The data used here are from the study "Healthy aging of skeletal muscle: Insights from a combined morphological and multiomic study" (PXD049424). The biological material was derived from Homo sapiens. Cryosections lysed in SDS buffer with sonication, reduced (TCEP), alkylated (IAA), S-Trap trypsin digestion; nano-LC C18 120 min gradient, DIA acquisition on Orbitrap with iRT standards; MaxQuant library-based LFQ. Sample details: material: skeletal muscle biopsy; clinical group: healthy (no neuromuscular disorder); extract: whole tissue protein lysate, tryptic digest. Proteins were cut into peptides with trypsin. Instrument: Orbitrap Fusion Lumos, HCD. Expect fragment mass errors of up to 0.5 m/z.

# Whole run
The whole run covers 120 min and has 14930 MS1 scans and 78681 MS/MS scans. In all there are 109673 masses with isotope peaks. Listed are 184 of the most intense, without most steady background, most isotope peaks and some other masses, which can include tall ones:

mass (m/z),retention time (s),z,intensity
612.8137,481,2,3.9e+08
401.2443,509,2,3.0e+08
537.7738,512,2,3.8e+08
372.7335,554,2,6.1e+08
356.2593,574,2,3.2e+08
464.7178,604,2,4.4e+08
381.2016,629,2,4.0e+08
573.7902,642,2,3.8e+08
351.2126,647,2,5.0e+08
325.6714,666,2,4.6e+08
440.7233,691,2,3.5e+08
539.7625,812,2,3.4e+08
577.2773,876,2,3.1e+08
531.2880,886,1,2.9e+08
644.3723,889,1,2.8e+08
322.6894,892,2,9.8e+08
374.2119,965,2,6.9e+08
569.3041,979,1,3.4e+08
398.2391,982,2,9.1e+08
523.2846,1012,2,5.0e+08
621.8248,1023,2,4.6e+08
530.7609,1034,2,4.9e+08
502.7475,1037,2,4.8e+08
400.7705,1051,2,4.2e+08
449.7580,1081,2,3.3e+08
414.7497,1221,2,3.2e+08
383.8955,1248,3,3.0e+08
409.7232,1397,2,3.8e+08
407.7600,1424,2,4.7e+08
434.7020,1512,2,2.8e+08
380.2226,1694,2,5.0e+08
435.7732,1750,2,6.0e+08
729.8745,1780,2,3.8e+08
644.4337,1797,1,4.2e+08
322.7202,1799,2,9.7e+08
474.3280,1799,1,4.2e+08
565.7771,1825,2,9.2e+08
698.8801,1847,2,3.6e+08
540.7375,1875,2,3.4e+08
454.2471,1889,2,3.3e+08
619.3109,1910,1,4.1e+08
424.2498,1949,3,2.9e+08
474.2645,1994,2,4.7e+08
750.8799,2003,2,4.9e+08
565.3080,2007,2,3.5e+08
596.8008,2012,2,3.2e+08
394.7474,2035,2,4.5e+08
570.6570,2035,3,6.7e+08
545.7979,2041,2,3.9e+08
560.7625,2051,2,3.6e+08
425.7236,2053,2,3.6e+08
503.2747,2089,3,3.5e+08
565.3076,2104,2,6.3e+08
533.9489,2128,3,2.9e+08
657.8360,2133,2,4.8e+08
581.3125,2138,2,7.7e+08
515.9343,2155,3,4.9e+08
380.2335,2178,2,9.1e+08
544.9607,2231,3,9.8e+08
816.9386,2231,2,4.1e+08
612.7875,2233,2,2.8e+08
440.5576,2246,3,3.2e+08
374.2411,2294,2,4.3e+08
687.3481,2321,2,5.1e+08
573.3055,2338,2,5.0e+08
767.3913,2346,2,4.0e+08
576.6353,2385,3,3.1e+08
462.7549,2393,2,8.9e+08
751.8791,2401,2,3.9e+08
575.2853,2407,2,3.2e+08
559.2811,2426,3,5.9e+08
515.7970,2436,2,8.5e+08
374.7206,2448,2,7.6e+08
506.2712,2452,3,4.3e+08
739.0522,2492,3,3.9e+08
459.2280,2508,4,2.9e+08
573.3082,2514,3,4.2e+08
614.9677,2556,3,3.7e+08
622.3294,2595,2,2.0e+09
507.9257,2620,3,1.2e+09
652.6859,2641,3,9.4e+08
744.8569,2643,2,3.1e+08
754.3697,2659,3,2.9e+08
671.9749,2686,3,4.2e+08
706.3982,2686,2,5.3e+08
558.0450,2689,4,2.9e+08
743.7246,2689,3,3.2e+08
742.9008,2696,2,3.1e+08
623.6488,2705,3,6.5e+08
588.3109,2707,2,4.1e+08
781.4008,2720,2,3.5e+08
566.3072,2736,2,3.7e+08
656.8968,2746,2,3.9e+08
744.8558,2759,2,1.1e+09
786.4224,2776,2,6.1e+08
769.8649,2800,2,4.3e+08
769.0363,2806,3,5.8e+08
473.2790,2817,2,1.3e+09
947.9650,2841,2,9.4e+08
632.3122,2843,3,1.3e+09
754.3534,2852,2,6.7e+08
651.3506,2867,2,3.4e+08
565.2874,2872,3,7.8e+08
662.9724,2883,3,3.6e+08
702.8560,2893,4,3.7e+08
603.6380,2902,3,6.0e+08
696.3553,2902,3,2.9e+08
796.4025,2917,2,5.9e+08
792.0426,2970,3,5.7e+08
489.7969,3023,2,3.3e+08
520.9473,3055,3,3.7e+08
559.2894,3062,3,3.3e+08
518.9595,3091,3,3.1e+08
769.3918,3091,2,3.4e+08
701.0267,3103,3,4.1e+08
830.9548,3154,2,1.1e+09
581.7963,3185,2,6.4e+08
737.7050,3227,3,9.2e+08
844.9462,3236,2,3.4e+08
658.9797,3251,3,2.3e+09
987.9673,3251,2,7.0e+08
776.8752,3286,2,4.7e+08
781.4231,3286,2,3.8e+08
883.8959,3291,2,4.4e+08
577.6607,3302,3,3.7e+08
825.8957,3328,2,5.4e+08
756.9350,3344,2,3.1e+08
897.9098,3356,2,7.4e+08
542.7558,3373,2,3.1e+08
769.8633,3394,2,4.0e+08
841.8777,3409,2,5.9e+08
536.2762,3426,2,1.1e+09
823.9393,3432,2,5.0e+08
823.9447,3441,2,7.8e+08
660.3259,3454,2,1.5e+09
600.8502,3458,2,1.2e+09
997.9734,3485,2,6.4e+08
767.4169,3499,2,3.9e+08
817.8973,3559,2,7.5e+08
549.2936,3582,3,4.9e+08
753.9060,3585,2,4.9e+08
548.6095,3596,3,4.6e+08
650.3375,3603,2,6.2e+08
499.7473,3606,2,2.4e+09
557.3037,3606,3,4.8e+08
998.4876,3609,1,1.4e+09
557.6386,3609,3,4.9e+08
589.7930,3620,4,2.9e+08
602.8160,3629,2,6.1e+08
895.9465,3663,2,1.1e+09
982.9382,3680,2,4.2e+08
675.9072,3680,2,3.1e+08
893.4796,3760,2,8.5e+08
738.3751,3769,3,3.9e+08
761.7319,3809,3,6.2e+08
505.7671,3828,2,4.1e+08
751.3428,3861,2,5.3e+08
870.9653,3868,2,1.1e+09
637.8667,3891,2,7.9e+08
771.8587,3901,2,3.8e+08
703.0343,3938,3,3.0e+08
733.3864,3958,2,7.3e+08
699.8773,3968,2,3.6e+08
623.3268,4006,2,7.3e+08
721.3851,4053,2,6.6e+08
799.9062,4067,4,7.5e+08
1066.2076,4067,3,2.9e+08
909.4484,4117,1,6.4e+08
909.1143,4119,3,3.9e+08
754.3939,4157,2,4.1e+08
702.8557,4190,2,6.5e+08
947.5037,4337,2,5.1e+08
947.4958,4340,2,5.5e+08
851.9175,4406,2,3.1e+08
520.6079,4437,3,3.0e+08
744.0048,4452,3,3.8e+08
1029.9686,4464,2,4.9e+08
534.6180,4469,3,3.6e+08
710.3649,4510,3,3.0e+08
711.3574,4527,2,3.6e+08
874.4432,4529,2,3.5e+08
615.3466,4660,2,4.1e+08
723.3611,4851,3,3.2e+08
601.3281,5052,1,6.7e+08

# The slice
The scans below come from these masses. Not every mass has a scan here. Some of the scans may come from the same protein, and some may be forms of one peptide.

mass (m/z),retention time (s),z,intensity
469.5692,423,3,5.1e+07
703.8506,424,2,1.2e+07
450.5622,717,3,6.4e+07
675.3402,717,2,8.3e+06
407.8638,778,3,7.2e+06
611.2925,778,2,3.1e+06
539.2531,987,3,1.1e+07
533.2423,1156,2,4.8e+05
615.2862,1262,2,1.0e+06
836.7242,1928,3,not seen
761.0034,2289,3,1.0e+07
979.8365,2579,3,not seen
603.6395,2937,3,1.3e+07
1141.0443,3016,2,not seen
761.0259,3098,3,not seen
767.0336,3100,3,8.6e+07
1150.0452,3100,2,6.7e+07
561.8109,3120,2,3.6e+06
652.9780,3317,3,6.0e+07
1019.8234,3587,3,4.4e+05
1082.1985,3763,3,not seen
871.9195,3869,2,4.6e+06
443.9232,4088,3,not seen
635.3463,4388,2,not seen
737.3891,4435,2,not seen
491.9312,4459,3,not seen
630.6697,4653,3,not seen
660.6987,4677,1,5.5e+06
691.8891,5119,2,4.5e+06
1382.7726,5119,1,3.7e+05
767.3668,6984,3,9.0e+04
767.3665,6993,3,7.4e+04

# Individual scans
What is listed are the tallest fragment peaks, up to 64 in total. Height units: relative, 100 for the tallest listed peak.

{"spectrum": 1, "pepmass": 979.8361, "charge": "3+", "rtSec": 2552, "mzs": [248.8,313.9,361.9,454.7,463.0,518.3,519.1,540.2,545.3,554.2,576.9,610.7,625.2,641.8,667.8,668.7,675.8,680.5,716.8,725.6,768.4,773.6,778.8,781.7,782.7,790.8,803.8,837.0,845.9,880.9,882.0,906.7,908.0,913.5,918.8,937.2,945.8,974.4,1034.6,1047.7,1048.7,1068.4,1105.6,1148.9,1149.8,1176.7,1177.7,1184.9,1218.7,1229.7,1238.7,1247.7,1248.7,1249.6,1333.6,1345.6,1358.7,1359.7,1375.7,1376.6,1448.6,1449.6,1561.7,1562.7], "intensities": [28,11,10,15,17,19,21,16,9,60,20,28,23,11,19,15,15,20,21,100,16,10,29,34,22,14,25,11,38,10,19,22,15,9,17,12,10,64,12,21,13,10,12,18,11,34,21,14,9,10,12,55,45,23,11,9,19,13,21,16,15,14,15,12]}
Labelled peaks: 803.8 y7; 918.8 y8; 1047.7 y9; 1176.7 y10; 1247.7 y11; 1375.7 y12; 1148.9 y20++; 913.5 y24+++; 906.7 b8; 1034.6 b9; 1105.6 b10; 1218.7 b11; 1333.6 b12; 1448.6 b13; 1561.7 b14; 781.7 b14++; 880.9 b16++; 945.8 b17++; 1345.6 b24++; 1358.7 y12-NH3; 1048.7 y9 M+1; 1177.7 y10 M+1; 1359.7 y12-NH3 M+1; 1376.6 y12 M+1; 1449.6 b13 M+1; 1562.7 b14 M+1
Peptide call: KALQEAHQQALDDLQAEEDKVNTLTK picked at isotope +1
Assignment confidence: low, 55%
Also possible: KALQEAHQQ[Deamidated]ALDDLQAEEDKVNTLTK (very low, 10%); KALQEAHQQALDDLQ[Deamidated]AEEDKVNTLTK (very low, 10%); KALQEAHQ[Deamidated]QALDDLQAEEDKVNTLTK (very low, 5%)

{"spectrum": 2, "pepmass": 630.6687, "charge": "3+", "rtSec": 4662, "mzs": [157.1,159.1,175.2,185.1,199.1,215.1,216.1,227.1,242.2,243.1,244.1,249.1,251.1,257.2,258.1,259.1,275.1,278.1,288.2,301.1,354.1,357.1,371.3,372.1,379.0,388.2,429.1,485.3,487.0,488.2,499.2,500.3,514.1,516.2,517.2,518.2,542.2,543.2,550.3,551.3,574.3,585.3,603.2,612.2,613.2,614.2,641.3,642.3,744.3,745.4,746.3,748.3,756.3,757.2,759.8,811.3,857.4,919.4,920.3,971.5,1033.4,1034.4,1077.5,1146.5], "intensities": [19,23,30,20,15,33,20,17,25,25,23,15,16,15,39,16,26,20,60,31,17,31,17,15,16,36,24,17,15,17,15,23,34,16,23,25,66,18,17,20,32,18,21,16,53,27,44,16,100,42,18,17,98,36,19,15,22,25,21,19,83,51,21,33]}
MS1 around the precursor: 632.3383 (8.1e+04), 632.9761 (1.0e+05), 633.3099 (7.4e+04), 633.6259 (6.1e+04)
Labelled peaks: 275.1 y2; 388.2 y3; 574.3 y4; 744.3 y6; 857.4 y7; 971.5 y8; 759.8 y13++; 301.1 b2; 429.1 b4; 215.1 b4++; 542.2 b5; 641.3 b6; 756.3 b7; 919.4 b8; 1033.4 b9; 517.2 b9++; 1146.5 b10; 258.1 y2-NH3; 354.1 b3-H2O; 159.1 imm W; 543.2 b5 M+1; 642.3 b6 M+1; 745.4 y6 M+1; 757.2 b7 M+1; 1034.4 b9 M+1
Peptide call: HYAGIVDYNIIGWLQK
Assignment confidence: high, 99%

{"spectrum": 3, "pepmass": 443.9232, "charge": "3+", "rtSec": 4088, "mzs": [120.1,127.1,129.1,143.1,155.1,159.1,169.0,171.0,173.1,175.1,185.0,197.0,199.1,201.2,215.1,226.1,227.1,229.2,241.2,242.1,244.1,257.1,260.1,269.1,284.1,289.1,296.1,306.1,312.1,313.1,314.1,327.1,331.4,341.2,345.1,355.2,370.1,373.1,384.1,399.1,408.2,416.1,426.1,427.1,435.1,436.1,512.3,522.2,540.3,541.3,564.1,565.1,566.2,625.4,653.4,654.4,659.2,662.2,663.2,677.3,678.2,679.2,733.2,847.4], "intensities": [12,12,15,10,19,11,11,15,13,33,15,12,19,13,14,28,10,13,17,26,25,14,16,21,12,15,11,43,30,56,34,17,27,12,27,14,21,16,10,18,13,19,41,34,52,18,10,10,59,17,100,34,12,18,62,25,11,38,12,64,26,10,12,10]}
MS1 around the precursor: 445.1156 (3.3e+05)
Labelled peaks: 175.1 y1; 306.1 y2; 435.1 y3; 564.1 y4; 677.3 y5; 847.4 y7; 257.1 b3; 129.1 b3++; 370.1 b4; 242.1 b5++; 540.3 b6; 653.4 b7; 327.1 b7++; 289.1 y2-NH3; 229.2 a3; 436.1 y3 M+1; 541.3 b6 M+1; 565.1 y4 M+1; 654.4 b7 M+1; 678.2 y5 M+1
Peptide call: KAGLLGLLEEMR
Assignment confidence: high, 99%

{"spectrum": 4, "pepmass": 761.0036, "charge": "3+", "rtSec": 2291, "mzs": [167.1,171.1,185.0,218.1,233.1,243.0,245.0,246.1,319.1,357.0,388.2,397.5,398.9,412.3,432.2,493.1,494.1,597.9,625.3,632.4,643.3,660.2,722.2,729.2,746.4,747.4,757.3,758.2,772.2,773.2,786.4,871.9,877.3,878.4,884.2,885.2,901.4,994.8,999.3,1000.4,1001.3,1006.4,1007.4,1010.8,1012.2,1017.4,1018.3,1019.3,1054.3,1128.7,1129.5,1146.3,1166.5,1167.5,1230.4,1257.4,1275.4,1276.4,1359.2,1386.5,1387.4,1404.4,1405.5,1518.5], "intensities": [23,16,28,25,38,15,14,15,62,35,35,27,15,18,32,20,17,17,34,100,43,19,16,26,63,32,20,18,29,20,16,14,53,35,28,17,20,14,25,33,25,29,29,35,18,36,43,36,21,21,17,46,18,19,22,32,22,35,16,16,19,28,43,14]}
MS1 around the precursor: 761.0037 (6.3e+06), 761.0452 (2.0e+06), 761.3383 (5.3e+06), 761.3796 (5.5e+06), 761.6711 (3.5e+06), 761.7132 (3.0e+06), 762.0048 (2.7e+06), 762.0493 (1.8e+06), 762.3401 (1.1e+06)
Labelled peaks: 218.1 y2; 319.1 y3; 432.2 y4; 632.4 y6; 746.4 y7; 877.3 y8; 1006.4 y9; 1010.8 y17++; 660.2 b5; 1017.4 b8; 1146.3 b9; 1275.4 b10; 1404.4 b11; 243.0 b2-H2O; 999.3 b8-H2O; 1000.4 b8-NH3; 1386.5 b11-H2O; 1518.5 b12-NH3; 233.1 a2; 747.4 y7 M+1; 878.4 y8 M+1; 1001.3 b8-NH3 M+1
Peptide call: EMNERLEDEEEMNAELTAK
Assignment confidence: high, 99%

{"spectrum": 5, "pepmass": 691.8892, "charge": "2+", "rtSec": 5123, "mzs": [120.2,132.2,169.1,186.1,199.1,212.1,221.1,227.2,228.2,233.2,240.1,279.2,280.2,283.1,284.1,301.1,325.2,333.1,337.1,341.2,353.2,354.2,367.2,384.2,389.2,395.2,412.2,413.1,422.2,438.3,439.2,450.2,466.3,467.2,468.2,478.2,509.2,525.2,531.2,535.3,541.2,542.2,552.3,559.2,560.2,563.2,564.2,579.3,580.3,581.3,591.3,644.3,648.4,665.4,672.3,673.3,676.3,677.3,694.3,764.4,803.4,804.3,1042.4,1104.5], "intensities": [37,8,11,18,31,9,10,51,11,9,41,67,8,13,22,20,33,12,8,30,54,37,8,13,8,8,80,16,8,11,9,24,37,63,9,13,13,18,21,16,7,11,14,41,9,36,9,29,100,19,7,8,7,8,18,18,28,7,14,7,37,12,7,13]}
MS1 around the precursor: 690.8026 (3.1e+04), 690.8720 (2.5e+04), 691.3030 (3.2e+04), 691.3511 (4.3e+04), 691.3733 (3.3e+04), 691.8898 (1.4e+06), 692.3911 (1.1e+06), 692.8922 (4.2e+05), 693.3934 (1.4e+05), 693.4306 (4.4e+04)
Labelled peaks: 132.2 y1; 279.2 y2; 803.4 y7; 1042.4 y10; 227.2 b2; 341.2 b3; 438.3 b4; 509.2 b5; 580.3 b6; 1104.5 b11; 389.2 y3-H2O; 672.3 y6-H2O; 676.3 b7-NH3; 199.1 a2; 120.2 imm F; 581.3 b6 M+1; 677.3 b7-NH3 M+1; 804.3 y7 M+1
Peptide call: ILNPAAIPEGQFI
Assignment confidence: high, 99%

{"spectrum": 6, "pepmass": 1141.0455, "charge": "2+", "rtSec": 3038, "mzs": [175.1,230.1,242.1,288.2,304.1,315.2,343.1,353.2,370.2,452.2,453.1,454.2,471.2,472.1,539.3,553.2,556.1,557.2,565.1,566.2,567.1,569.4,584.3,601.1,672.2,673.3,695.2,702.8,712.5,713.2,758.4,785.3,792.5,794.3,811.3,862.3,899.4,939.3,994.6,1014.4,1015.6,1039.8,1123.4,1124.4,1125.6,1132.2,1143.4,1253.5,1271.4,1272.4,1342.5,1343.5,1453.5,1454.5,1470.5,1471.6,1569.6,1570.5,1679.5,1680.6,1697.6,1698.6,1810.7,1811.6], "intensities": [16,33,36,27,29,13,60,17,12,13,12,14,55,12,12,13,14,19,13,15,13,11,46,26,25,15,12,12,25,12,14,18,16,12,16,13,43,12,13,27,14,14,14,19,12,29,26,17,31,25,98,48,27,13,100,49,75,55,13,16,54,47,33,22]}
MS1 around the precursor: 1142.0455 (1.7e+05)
Labelled peaks: 175.1 y1; 304.1 y2; 601.1 y5; 672.2 y6; 785.3 y7; 899.4 y8; 1014.4 y9; 1271.4 y11; 1342.5 y12; 1470.5 y13; 1569.6 y14; 1697.6 y15; 1810.7 y16; 230.1 b2; 343.1 b3; 471.2 b4; 584.3 b5; 712.5 b6; 811.3 b7; 939.3 b8; 1124.4 y10-H2O; 1253.5 y11-H2O; 1453.5 y13-NH3; 454.2 b4-NH3; 566.2 b5-H2O; 695.2 b6-NH3; 794.3 b7-NH3; 315.2 a3; 1680.6 b15 or y15-NH3; 1132.2 precursor-H2O++; 472.1 b4 M+1; 1125.6 y10-H2O M+1; 1272.4 y11 M+1; 1343.5 y12 M+1; 1454.5 y13-NH3 M+1; 1471.6 y13 M+1; 1570.5 y14 M+1; 1698.6 y15 M+1; 1811.6 y16 M+1
Peptide call: NDLQLQVQAEQDNLAD[Dehydrated]AEER
Assignment confidence: medium, 65%
Also possible: NDLQLQVQAEQDNLADAE[Dehydrated]ER (very low, 20%)
The peaks do not settle the modification site.

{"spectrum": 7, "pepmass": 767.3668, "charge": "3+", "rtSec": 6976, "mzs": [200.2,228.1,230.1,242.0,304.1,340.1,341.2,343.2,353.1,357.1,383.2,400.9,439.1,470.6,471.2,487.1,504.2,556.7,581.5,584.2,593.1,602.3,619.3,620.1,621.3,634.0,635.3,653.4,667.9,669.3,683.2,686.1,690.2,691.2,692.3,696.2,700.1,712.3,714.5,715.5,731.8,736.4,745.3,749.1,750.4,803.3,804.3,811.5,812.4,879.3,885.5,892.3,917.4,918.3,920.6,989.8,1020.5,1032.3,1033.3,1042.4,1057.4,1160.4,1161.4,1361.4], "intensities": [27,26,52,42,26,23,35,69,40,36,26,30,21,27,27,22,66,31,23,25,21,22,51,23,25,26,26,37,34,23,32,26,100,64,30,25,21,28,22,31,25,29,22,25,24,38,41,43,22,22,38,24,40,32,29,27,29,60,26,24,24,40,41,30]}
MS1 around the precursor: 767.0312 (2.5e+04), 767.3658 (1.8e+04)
Labelled peaks: 304.1 y2; 504.2 y4; 619.3 y5; 690.2 y6; 803.3 y7; 917.4 y8; 1032.3 y9; 1160.4 y10; 745.3 y13++; 230.1 b2; 343.2 b3; 471.2 b4; 584.2 b5; 712.3 b6; 811.5 b7; 749.1 b13++; 487.1 y4-NH3; 620.1 y5 M+1; 812.4 b7 M+1; 1033.3 y9 M+1
Peptide call: NDLQLQVQAEQDNLADAEER picked at isotope +1
Assignment confidence: fairly high, 85%

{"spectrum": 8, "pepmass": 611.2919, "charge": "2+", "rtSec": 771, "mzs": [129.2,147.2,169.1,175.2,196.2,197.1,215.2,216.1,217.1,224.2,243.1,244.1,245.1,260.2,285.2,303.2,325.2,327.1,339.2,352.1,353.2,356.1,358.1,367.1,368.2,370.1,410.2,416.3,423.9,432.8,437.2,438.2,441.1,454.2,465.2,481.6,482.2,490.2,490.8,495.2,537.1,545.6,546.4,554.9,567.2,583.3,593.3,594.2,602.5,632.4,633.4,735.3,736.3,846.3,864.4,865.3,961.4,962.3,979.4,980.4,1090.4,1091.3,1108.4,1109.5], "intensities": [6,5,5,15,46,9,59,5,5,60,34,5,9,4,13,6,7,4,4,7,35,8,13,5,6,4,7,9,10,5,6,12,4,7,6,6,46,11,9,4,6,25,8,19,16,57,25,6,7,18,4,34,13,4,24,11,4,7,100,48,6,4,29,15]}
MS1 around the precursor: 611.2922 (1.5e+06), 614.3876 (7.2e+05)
Labelled peaks: 175.2 y1; 303.2 y2; 416.3 y3; 632.4 y5; 735.3 y6; 368.2 y6++; 864.4 y7; 432.8 y7++; 979.4 y8; 490.2 y8++; 1108.4 y9; 554.9 y9++; 243.1 b2; 358.1 b3; 285.2 y2-H2O; 846.3 y7-H2O; 423.9 y7-H2O++; 961.4 y8-H2O; 962.3 y8-NH3; 1090.4 y9-H2O; 215.2 a2; 633.4 y5 M+1; 736.3 y6 M+1; 865.3 y7 M+1; 980.4 y8 M+1; 1091.3 y9-H2O M+1; 1109.5 y9 M+1
Peptide call: LEDECSELKR
Assignment confidence: high, 99%

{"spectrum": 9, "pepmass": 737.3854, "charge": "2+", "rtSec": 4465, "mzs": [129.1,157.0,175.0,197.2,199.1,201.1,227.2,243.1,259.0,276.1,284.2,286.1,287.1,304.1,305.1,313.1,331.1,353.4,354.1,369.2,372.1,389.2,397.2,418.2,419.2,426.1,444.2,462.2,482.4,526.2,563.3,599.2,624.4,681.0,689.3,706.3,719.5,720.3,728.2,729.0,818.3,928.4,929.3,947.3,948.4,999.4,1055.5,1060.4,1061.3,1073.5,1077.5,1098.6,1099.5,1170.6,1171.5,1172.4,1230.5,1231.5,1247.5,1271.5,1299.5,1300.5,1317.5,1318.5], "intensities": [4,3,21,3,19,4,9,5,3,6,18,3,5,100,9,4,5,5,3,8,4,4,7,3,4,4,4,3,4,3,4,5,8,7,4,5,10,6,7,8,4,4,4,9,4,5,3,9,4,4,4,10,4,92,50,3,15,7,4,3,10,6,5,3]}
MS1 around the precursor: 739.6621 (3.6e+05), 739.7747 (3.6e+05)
Labelled peaks: 175.0 y1; 304.1 y2; 419.2 y3; 706.3 y5; 418.2 y6++; 1077.5 y8; 1247.5 y10; 624.4 y10++; 227.2 b2; 284.2 b3; 397.2 b4; 1055.5 b9; 1170.6 b10; 1299.5 b11; 157.0 y1-H2O; 286.1 y2-H2O; 287.1 y2-NH3; 689.3 y5-NH3; 818.3 y6-NH3; 947.3 y7-NH3; 1060.4 y8-NH3; 1230.5 y10-NH3; 199.1 a2; 369.2 a4; 948.4 y7-NH3 M+1; 1061.3 y8-NH3 M+1; 1171.5 b10 M+1; 1231.5 y10-NH3 M+1; 1300.5 b11 M+1
Peptide call: LLGLLEEMRDER
Assignment confidence: fairly high, 90%

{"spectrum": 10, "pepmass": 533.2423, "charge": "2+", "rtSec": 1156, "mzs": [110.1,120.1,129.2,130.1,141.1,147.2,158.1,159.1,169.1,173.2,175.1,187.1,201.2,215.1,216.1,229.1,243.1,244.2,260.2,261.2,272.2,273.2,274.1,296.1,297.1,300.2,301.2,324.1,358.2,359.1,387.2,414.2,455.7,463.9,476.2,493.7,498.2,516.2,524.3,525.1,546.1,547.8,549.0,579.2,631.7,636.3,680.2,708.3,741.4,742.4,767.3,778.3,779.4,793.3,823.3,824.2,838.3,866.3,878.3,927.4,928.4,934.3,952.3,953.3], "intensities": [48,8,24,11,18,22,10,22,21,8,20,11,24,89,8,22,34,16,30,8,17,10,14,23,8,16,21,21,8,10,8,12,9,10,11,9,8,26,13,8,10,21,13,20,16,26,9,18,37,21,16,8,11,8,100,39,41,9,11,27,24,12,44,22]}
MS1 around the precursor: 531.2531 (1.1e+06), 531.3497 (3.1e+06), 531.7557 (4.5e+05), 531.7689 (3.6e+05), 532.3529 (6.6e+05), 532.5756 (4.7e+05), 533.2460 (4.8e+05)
Against scan 8, the neutral mass is about 156.10 Da lighter. Shared peaks include that scan's b2 and b3. Shifted by that mass: scan 8's y2 to 147.2 (y1 here), y3 to 260.2 (y2 here), y5 to 476.2 (y4 here), y6 to 579.2 (y5 here), y7 to 708.3 (y6 here).
Labelled peaks: 147.2 y1; 260.2 y2; 476.2 y4; 579.2 y5; 708.3 y6; 823.3 y7; 952.3 y8; 243.1 b2; 358.2 b3; 129.2 y1-H2O; 215.1 a2; 524.3 precursor-H2O++; 824.2 y7 M+1; 953.3 y8 M+1
Peptide call: LEDECSELK
Assignment confidence: high, 99%

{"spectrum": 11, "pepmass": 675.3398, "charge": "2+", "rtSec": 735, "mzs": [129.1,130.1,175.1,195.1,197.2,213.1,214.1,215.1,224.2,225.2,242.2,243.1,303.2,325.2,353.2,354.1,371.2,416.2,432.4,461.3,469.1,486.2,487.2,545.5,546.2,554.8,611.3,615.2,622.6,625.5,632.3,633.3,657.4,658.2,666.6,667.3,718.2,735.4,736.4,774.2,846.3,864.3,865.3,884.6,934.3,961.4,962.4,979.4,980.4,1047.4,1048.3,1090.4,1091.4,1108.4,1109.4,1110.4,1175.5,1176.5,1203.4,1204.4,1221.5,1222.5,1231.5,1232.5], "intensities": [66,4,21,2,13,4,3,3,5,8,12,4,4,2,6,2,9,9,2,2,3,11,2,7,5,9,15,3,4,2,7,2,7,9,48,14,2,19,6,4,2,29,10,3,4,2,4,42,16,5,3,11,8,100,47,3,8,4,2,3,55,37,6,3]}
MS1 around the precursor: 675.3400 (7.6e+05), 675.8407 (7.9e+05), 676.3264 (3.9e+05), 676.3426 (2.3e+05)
Relative to scan 8, the neutral mass is about 128.10 Da heavier. The peaks in common include scan 8's y2, y3, y5, y6, y7, y8, y9 and y9++. Shifted by that mass: that scan's b2 to 371.2 (b3 here), b3 to 486.2 (b4 here).
Labelled peaks: 175.1 y1; 303.2 y2; 416.2 y3; 632.3 y5; 735.4 y6; 864.3 y7; 979.4 y8; 1108.4 y9; 554.8 y9++; 1221.5 y10; 611.3 y10++; 242.2 b2; 371.2 b3; 486.2 b4; 615.2 b5; 718.2 b6; 934.3 b8; 1047.4 b9; 1175.5 b10; 846.3 y7-H2O; 961.4 y8-H2O; 962.4 y8-NH3; 1090.4 y9-H2O; 1204.4 y10-NH3; 224.2 b2-H2O; 225.2 b2-NH3; 353.2 b3-H2O; 469.1 b4-NH3; 666.6 precursor-H2O++; 667.3 precursor-NH3++; 487.2 b4 M+1; 633.3 y5 M+1; 736.4 y6 M+1; 865.3 y7 M+1; 980.4 y8 M+1; 1048.3 b9 M+1; 1109.4 y9 M+1; 1176.5 b10 M+1; 1222.5 y10 M+1
Peptide call: KLEDECSELKR
Assignment confidence: high, 99%

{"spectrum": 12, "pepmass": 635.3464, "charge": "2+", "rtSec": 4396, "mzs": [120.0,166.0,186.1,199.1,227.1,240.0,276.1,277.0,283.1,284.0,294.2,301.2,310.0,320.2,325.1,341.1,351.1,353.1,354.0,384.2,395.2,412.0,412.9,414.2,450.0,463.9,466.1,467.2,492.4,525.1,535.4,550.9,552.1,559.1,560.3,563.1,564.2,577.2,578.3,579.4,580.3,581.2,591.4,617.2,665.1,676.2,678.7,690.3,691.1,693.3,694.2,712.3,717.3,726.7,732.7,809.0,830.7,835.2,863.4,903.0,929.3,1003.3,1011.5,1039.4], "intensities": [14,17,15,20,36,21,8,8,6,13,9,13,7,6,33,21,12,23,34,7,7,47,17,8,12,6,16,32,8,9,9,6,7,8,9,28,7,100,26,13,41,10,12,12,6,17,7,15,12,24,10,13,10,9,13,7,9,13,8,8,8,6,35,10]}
Compared with scan 5, this peptide measures about 113.09 Da lighter. Recurring here: scan 5's b2, b3 and b6. Moved by the same mass: scan 5's y2 to 166.0 (y1 here), y7 to 690.3 (y6 here), y10 to 929.3 (y9 here).
Labelled peaks: 166.0 y1; 294.2 y2; 351.1 y3; 577.2 y5; 690.3 y6; 929.3 y9; 227.1 b2; 341.1 b3; 580.3 b6; 693.3 b7; 276.1 y2-H2O; 277.0 y2-NH3; 560.3 y5-NH3; 492.4 b5-NH3; 199.1 a2; 120.0 imm F; 578.3 y5 M+1; 581.2 b6 M+1; 694.2 b7 M+1
Peptide call: ILNPAAIPEGQF
Assignment confidence: high, 99%

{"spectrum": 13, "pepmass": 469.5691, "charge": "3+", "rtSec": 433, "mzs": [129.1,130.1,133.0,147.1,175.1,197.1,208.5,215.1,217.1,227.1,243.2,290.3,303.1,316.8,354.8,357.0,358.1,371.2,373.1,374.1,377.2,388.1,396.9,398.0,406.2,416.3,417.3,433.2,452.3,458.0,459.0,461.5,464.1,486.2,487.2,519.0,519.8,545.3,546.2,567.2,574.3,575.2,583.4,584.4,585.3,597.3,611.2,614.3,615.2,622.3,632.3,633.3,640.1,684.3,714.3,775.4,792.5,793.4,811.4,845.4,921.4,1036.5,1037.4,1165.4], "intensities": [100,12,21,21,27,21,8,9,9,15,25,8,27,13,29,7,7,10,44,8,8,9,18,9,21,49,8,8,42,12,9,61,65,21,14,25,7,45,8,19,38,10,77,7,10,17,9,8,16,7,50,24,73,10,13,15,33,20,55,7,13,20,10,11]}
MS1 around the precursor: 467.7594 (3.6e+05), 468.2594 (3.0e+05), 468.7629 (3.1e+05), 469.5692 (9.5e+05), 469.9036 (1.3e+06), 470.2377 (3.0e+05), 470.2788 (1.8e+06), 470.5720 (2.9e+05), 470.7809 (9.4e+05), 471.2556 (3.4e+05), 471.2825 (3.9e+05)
Compared with scan 11, the neutral mass is about 57.02 Da heavier. Shared peaks include that scan's b3, b4, b5, y1, y2, y3 and y5. Moved by the same mass, divided by the ion's charge: that scan's y6 to 792.5, y7 to 921.4, y8 to 1036.5, y9 to 1165.4, y9++ to 583.4.
Labelled peaks: 175.1 y1; 303.1 y2; 416.3 y3; 545.3 y4; 632.3 y5; 316.8 y5++; 792.5 y6; 396.9 y6++; 921.4 y7; 461.5 y7++; 1036.5 y8; 519.0 y8++; 1165.4 y9; 583.4 y9++; 640.1 y10++; 371.2 b3; 486.2 b4; 615.2 b5; 614.3 y5-H2O; 452.3 y7-H2O++; 574.3 y9-H2O++; 597.3 b5-H2O; 845.4 b7-NH3; 775.4 b6 or y6-NH3; 417.3 y3 M+1; 546.2 y4 M+1; 633.3 y5 M+1; 793.4 y6 M+1; 1037.4 y8 M+1
Peptide call: KLEDEC[Carbamidomethyl]SELKR
Assignment confidence: high, 99%

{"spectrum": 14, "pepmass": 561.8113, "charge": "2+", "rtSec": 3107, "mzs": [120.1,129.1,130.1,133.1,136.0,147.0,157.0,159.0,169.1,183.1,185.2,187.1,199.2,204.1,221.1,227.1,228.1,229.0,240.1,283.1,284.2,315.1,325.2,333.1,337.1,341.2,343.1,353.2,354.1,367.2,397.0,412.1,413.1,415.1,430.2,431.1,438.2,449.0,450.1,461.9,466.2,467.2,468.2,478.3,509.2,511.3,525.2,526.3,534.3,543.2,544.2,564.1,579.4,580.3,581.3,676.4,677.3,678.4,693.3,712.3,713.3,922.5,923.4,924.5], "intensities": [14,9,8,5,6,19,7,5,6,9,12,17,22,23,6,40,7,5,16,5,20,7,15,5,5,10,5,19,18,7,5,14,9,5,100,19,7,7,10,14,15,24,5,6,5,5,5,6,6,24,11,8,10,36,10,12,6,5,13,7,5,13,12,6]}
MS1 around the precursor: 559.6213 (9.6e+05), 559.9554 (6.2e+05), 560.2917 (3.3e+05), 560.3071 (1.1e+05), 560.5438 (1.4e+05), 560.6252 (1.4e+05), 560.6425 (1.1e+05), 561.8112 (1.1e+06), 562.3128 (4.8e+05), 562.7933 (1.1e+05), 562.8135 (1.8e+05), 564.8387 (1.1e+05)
Compared with scan 12, the neutral mass is about 147.07 Da lighter. Recurring here: scan 12's b2, b3, b6 and b7. Shifted by that mass: scan 12's y2 to 147.0 (y1 here), y3 to 204.1 (y2 here), y5 to 430.2 (y4 here), y6 to 543.2 (y5 here).
Labelled peaks: 147.0 y1; 204.1 y2; 333.1 y3; 430.2 y4; 543.2 y5; 227.1 b2; 341.2 b3; 438.2 b4; 509.2 b5; 580.3 b6; 693.3 b7; 129.1 y1-H2O; 315.1 y3-H2O; 412.1 y4-H2O; 525.2 y5-H2O; 526.3 y5-NH3; 676.4 b7-NH3; 199.2 a2; 431.1 y4 M+1; 544.2 y5 M+1; 581.3 b6 M+1; 677.3 b7-NH3 M+1
Peptide call: ILNPAAIPEGQ
Assignment confidence: high, 99%

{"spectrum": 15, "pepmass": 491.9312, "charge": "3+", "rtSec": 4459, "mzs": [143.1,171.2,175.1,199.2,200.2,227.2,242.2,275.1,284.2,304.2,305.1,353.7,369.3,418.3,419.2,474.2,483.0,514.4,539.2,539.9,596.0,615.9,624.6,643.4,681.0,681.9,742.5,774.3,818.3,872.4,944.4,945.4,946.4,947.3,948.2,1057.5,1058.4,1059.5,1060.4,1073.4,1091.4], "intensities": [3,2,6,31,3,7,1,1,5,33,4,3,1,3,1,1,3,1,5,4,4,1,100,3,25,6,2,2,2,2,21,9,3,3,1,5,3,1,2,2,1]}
The same neutral mass as scan 9, in a different charge state and at about the same time. Shared peaks include scan 9's b2, b3, y1, y2, y6++ and y10++.
Labelled peaks: 175.1 y1; 304.2 y2; 353.7 y5++; 418.3 y6++; 483.0 y7++; 539.2 y8++; 596.0 y9++; 624.6 y10++; 681.0 y11++; 227.2 b2; 284.2 b3; 818.3 y6-NH3; 199.2 a2
Peptide call: LLGLLEEMRDER
Assignment confidence: high, 99%

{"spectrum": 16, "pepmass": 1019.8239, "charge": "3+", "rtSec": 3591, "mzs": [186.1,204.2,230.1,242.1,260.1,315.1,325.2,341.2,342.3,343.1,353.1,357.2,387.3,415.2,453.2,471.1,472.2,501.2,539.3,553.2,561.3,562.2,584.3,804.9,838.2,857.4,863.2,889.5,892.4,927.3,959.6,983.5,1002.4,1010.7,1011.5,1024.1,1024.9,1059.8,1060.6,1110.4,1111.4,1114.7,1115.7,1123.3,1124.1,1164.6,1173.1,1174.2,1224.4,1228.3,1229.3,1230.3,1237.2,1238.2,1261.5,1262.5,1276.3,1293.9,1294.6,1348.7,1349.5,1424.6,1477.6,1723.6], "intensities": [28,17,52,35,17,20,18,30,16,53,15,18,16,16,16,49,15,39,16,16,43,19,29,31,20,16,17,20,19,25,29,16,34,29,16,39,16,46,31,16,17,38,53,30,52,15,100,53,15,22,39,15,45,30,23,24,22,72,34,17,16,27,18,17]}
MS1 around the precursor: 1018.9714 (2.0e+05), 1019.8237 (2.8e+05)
Labelled peaks: 260.1 y2; 501.2 y4; 1261.5 y10; 838.2 y14++; 959.6 y16++; 1024.1 y17++; 1059.8 y18++; 1123.3 y19++; 1173.1 y20++; 1237.2 y21++; 1293.9 y22++; 230.1 b2; 343.1 b3; 471.1 b4; 584.3 b5; 1228.3 y21-H2O++; 1348.7 y23-H2O++; 325.2 b3-H2O; 453.2 b4-H2O; 889.5 b16-H2O++; 315.1 a3; 472.2 b4 M+1
Peptide call: NDLQLQVQAEQDNLADAEERC[Carbamidomethyl]DQLIK picked at isotope +1
Assignment confidence: medium, 75%
Also possible: NDLQLQ[Deamidated]VQAEQDNLADAEERC[Carbamidomethyl]DQLIK (very low, 5%)

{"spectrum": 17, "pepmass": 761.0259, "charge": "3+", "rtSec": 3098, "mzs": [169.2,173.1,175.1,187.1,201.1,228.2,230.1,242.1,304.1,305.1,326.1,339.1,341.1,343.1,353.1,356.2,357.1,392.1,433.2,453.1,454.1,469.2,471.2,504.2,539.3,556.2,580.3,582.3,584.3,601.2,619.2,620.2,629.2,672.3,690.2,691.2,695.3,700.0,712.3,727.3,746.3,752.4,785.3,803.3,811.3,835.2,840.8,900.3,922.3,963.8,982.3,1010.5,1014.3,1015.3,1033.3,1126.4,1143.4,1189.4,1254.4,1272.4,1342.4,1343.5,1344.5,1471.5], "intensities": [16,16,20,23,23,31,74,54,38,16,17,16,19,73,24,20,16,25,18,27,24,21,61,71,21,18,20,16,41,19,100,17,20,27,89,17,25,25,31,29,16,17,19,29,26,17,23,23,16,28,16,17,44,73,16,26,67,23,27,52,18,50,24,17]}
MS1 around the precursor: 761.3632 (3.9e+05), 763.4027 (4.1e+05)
Labelled peaks: 175.1 y1; 304.1 y2; 433.2 y3; 504.2 y4; 619.2 y5; 690.2 y6; 803.3 y7; 1014.3 y9; 1342.4 y12; 230.1 b2; 343.1 b3; 471.2 b4; 584.3 b5; 712.3 b6; 811.3 b7; 1010.5 b9; 601.2 y5-H2O; 900.3 y8-NH3; 1254.4 y11-NH3; 326.1 b3-NH3; 453.1 b4-H2O; 695.3 b6-NH3; 922.3 b8-NH3; 672.3 y6-H2O or y12++; 785.3 y14++ or y7-H2O; 620.2 y5 M+1; 691.2 y6 M+1
Peptide call: NDLQLQVQAEQD[Dehydrated]NLADAEER
Assignment confidence: medium, 80%
Also possible: NDLQLQVQAE[Dehydrated]QDNLADAEER (very low, 5%)
The peaks do not settle the modification site.

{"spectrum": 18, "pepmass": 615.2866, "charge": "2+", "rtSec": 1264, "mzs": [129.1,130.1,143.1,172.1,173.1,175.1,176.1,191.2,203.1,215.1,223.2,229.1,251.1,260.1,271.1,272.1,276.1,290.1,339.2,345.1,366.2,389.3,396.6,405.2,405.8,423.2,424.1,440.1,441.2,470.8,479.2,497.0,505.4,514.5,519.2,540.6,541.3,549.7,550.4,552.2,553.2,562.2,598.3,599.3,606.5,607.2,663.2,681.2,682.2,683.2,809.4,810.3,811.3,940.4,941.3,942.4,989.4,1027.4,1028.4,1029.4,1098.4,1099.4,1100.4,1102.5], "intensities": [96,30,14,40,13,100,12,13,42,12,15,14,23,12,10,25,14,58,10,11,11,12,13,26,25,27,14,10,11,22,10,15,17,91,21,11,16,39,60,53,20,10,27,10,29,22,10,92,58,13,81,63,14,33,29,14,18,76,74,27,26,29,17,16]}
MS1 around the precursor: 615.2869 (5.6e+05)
Labelled peaks: 276.1 y2; 423.2 y3; 552.2 y4; 681.2 y5; 809.4 y6; 940.4 y7; 470.8 y7++; 1027.4 y8; 514.5 y8++; 1098.4 y9; 549.7 y9++; 203.1 b2; 290.1 b3; 663.2 y5-H2O; 272.1 b3-H2O; 175.1 y1 or a2; 405.2 y3-H2O or y6++; 606.5 precursor-H2O++; 553.2 y4 M+1
Peptide call: MASMKEEFTR
Assignment confidence: high, 99%

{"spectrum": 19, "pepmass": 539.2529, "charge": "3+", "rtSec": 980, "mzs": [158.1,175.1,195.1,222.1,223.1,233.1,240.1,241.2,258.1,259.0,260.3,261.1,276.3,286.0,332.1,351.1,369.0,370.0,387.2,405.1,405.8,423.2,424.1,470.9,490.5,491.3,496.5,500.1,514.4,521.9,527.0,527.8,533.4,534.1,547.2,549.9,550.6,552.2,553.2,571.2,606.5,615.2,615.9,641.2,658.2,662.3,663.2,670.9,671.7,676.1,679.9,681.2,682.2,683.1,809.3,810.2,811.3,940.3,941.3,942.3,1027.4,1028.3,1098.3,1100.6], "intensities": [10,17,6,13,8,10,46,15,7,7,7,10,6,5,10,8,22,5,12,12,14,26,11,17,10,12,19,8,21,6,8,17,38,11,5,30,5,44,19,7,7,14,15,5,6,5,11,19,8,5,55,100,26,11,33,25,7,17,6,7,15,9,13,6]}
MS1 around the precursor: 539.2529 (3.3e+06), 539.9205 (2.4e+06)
Compared with scan 18, this peptide measures about 386.18 Da heavier. Shared peaks include scan 18's y5, y6, y7, y7++, y8, y8++, y9 and y9++. Moved by the same mass: that scan's b3 to 676.1 (b6 here).
Labelled peaks: 175.1 y1; 423.2 y3; 552.2 y4; 681.2 y5; 809.3 y6; 940.3 y7; 470.9 y7++; 1027.4 y8; 514.4 y8++; 1098.3 y9; 549.9 y9++; 615.2 y10++; 679.9 y11++; 496.5 y12+++; 387.2 b3; 676.1 b6; 158.1 y1-NH3; 663.2 y5-H2O; 240.1 b2-H2O; 500.1 b4-H2O; 571.2 b5-H2O; 658.2 b6-H2O; 405.1 y6++ or y3-H2O; 670.9 b11++ or y11-H2O++; 533.4 precursor-H2O+++; 553.2 y4 M+1; 682.2 y5 M+1; 941.3 y7 M+1; 1028.3 y8 M+1
Peptide call: EKEMASMKEEFTR
Assignment confidence: high, 99%

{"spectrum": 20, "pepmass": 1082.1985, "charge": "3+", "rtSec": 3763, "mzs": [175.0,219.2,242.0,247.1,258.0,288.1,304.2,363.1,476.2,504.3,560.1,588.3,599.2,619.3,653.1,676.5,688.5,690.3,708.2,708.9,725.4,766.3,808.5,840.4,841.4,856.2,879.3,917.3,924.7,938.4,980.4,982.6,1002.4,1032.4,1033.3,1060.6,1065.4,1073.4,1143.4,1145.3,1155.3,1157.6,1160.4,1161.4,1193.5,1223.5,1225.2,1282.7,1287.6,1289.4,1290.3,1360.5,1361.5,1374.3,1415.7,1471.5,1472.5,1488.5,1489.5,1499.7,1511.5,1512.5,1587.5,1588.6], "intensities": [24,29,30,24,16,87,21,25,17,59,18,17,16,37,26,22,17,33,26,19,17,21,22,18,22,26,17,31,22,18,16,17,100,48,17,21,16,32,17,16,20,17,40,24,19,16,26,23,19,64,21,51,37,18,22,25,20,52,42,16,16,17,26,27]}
Labelled peaks: 175.0 y1; 304.2 y2; 504.3 y4; 619.3 y5; 690.3 y6; 917.3 y8; 1032.4 y9; 1160.4 y10; 1289.4 y11; 1360.5 y12; 1488.5 y13; 1587.5 y14; 1499.7 y26++; 247.1 b2; 560.1 b5; 1287.6 b11; 1415.7 b12; 1143.4 y10-NH3; 1471.5 y13-NH3; 1033.3 y9 M+1; 1161.4 y10 M+1; 1290.3 y11 M+1; 1361.5 y12 M+1; 1472.5 y13-NH3 M+1; 1489.5 y13 M+1; 1588.6 y14 M+1
Peptide call: M[Oxidation]VSLLQEKNDLQLQVQAEQDNLADAEER picked at isotope +1
Assignment confidence: medium, 65%
Also possible: M[Oxidation]VSLLQEKN[Deamidated]DLQLQVQAEQDNLADAEER (very low, 10%); M[Oxidation]VSLLQEKNDLQLQVQ[Deamidated]AEQDNLADAEER (very low, 5%)

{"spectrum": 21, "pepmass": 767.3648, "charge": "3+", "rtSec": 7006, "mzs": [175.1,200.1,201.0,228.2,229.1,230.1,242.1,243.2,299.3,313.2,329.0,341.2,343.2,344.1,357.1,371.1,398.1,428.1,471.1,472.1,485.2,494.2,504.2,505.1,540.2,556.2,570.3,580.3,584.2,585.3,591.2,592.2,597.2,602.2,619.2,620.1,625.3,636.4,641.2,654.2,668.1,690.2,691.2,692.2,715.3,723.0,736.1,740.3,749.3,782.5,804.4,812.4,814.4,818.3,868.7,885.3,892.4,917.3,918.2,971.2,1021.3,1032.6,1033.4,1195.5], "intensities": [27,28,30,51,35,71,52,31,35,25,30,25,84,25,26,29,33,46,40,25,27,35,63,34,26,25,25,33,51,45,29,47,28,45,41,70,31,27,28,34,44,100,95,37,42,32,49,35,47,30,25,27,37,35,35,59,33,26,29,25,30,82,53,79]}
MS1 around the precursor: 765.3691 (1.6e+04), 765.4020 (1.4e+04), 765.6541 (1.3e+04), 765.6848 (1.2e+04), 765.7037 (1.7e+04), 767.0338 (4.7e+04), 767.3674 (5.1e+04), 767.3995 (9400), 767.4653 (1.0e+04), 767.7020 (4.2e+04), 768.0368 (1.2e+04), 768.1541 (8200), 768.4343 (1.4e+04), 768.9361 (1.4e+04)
Labelled peaks: 175.1 y1; 504.2 y4; 619.2 y5; 690.2 y6; 917.3 y8; 230.1 b2; 343.2 b3; 471.1 b4; 584.2 b5; 357.1 b6++; 812.4 b7; 749.3 b13++; 636.4 y11-H2O++; 740.3 b13-H2O++; 556.2 a5
Peptide call: NDLQLQ[Deamidated]VQAEQDNLADAEER
Assignment confidence: very low, 30%
Also possible: NDLQLQVQAEQDNLADAEER picked at isotope +1 (very low, 25%); NDLQ[Deamidated]LQVQAEQDNLADAEER (very low, 25%)

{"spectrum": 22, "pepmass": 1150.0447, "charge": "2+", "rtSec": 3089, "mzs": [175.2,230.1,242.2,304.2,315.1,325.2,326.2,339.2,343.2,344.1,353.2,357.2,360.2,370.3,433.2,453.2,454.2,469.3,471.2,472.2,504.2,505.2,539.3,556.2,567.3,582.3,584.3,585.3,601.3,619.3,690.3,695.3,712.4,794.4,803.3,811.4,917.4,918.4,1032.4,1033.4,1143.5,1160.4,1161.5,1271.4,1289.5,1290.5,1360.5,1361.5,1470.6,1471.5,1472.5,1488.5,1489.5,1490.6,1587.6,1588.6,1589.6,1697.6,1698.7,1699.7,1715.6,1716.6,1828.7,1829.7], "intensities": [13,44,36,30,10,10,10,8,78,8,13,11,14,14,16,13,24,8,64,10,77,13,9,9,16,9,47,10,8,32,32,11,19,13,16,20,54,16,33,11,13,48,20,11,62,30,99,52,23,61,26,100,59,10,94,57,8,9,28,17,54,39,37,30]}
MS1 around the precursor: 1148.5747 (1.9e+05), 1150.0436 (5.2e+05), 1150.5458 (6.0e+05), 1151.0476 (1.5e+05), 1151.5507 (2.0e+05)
Labelled peaks: 175.2 y1; 304.2 y2; 433.2 y3; 504.2 y4; 619.3 y5; 690.3 y6; 803.3 y7; 917.4 y8; 1032.4 y9; 1160.4 y10; 1289.5 y11; 1360.5 y12; 1488.5 y13; 1587.6 y14; 1715.6 y15; 1828.7 y16; 230.1 b2; 343.2 b3; 471.2 b4; 584.3 b5; 712.4 b6; 811.4 b7; 601.3 y5-H2O; 1143.5 y10-NH3; 1271.4 y11-H2O; 1470.6 y13-H2O; 1698.7 y15-NH3; 325.2 b3-H2O; 326.2 b3-NH3; 453.2 b4-H2O; 454.2 b4-NH3; 567.3 b5-NH3; 695.3 b6-NH3; 794.4 b7-NH3; 315.1 a3; 556.2 a5; 472.2 b4 M+1; 505.2 y4 M+1; 585.3 b5 M+1; 918.4 y8 M+1; 1033.4 y9 M+1; 1161.5 y10 M+1; 1290.5 y11 M+1; 1361.5 y12 M+1; 1489.5 y13 M+1; 1588.6 y14 M+1; 1699.7 y15-NH3 M+1; 1716.6 y15 M+1; 1829.7 y16 M+1
Peptide call: NDLQLQVQAEQDNLADAEER
Assignment confidence: high, 99%

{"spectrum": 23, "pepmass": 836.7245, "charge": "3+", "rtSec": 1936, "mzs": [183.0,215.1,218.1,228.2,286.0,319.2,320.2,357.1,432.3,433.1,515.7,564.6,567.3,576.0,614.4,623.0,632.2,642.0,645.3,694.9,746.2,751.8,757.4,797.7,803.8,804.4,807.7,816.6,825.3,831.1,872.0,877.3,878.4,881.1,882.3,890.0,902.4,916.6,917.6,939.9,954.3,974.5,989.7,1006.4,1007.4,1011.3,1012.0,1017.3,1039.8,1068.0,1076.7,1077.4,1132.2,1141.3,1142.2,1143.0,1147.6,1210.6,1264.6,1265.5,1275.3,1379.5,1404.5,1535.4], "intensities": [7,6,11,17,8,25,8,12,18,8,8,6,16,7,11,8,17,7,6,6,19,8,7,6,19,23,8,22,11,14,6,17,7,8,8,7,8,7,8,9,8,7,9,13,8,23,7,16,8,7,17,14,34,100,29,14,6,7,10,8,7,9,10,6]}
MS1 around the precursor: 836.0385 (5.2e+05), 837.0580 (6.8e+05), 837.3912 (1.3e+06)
Relative to scan 4, the neutral mass is about 227.16 Da heavier. Recurring here: scan 4's y2, y3, y4, y6, y7, y8, y9 and y17++.
Labelled peaks: 218.1 y2; 319.2 y3; 432.3 y4; 632.2 y6; 746.2 y7; 877.3 y8; 1006.4 y9; 1264.6 y11; 1379.5 y12; 954.3 y16++; 1011.3 y17++; 1076.7 y18++; 1141.3 y19++; 803.8 y20+++; 228.2 b2; 357.1 b3; 623.0 b10++; 751.8 b12++; 816.6 b13++; 882.3 b14++; 974.5 b16++; 1132.2 y19-H2O++; 807.7 b13-H2O++ or b13-NH3++; 878.4 y8 M+1; 1007.4 y9 M+1; 1265.5 y11 M+1
Peptide call: VKEMNERLEDEEEMNAELTAK
Assignment confidence: high, 99%

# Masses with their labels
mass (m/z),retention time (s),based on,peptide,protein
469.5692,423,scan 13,KLEDEC[Carbamidomethyl]SELKR,MYH7
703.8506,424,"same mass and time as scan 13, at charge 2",KLEDEC[Carbamidomethyl]SELKR,MYH7
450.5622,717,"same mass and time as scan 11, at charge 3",KLEDECSELKR,MYH7
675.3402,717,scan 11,KLEDECSELKR,MYH7
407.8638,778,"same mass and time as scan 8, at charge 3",LEDECSELKR,MYH7
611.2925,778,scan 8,LEDECSELKR,MYH7
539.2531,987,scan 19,EKEMASMKEEFTR,MYH7
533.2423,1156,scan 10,LEDECSELK,MYH7 (or a close relative)
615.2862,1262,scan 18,MASMKEEFTR,MYH7
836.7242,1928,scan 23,VKEMNERLEDEEEMNAELTAK,MYH7 (or a close relative)
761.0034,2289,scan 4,EMNERLEDEEEMNAELTAK,MYH7 (or a close relative)
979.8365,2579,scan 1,KALQEAHQQALDDLQAEEDKVNTLTK picked at isotope +1 (uncertain),"MYH7, if the peptide is right"
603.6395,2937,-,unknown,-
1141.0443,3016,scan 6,NDLQLQVQAEQDNLAD[Dehydrated]AEER (site uncertain),MYH7
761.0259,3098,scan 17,NDLQLQVQAEQD[Dehydrated]NLADAEER (site uncertain),MYH7
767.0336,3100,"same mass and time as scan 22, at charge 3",NDLQLQVQAEQDNLADAEER,MYH7
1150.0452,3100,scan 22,NDLQLQVQAEQDNLADAEER,MYH7
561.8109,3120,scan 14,ILNPAAIPEGQ,MYH7
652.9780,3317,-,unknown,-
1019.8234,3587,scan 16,NDLQLQVQAEQDNLADAEERC[Carbamidomethyl]DQLIK picked at isotope +1 (uncertain),"MYH7, if the peptide is right"
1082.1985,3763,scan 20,M[Oxidation]VSLLQEKNDLQLQVQAEQDNLADAEER picked at isotope +1 (uncertain),"MYH7, if the peptide is right"
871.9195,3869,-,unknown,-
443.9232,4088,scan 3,KAGLLGLLEEMR,MYH7 (or a close relative)
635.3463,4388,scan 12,ILNPAAIPEGQF,MYH7
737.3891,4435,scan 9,LLGLLEEMRDER,MYH7 (or a close relative)
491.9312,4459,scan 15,LLGLLEEMRDER,MYH7 (or a close relative)
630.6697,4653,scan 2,HYAGIVDYNIIGWLQK,MYH7
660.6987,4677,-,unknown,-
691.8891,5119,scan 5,ILNPAAIPEGQFI,MYH7
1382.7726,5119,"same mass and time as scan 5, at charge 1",ILNPAAIPEGQFI,MYH7
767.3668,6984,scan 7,NDLQLQVQAEQDNLADAEER picked at isotope +1,MYH7
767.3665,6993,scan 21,NDLQLQ[Deamidated]VQAEQDNLADAEER (only a guess),"MYH7, if the peptide is right"

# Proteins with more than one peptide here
- Scans 2, 3, 4, 5, 6, 7, 8, 9, 10, 11, 12, 13, 14, 15, 17, 18, 19, 22 and 23: 14 peptides of Myosin-7 (MYH7, P12883). These scans cover residues 581-596, 724-736, 766-780, 846-858, 885-904, 919-939 and 942-952 of its 1935 residues. 5 of the peptides could also come from a close relative. Scans 1, 16, 20 and 21 may belong here too.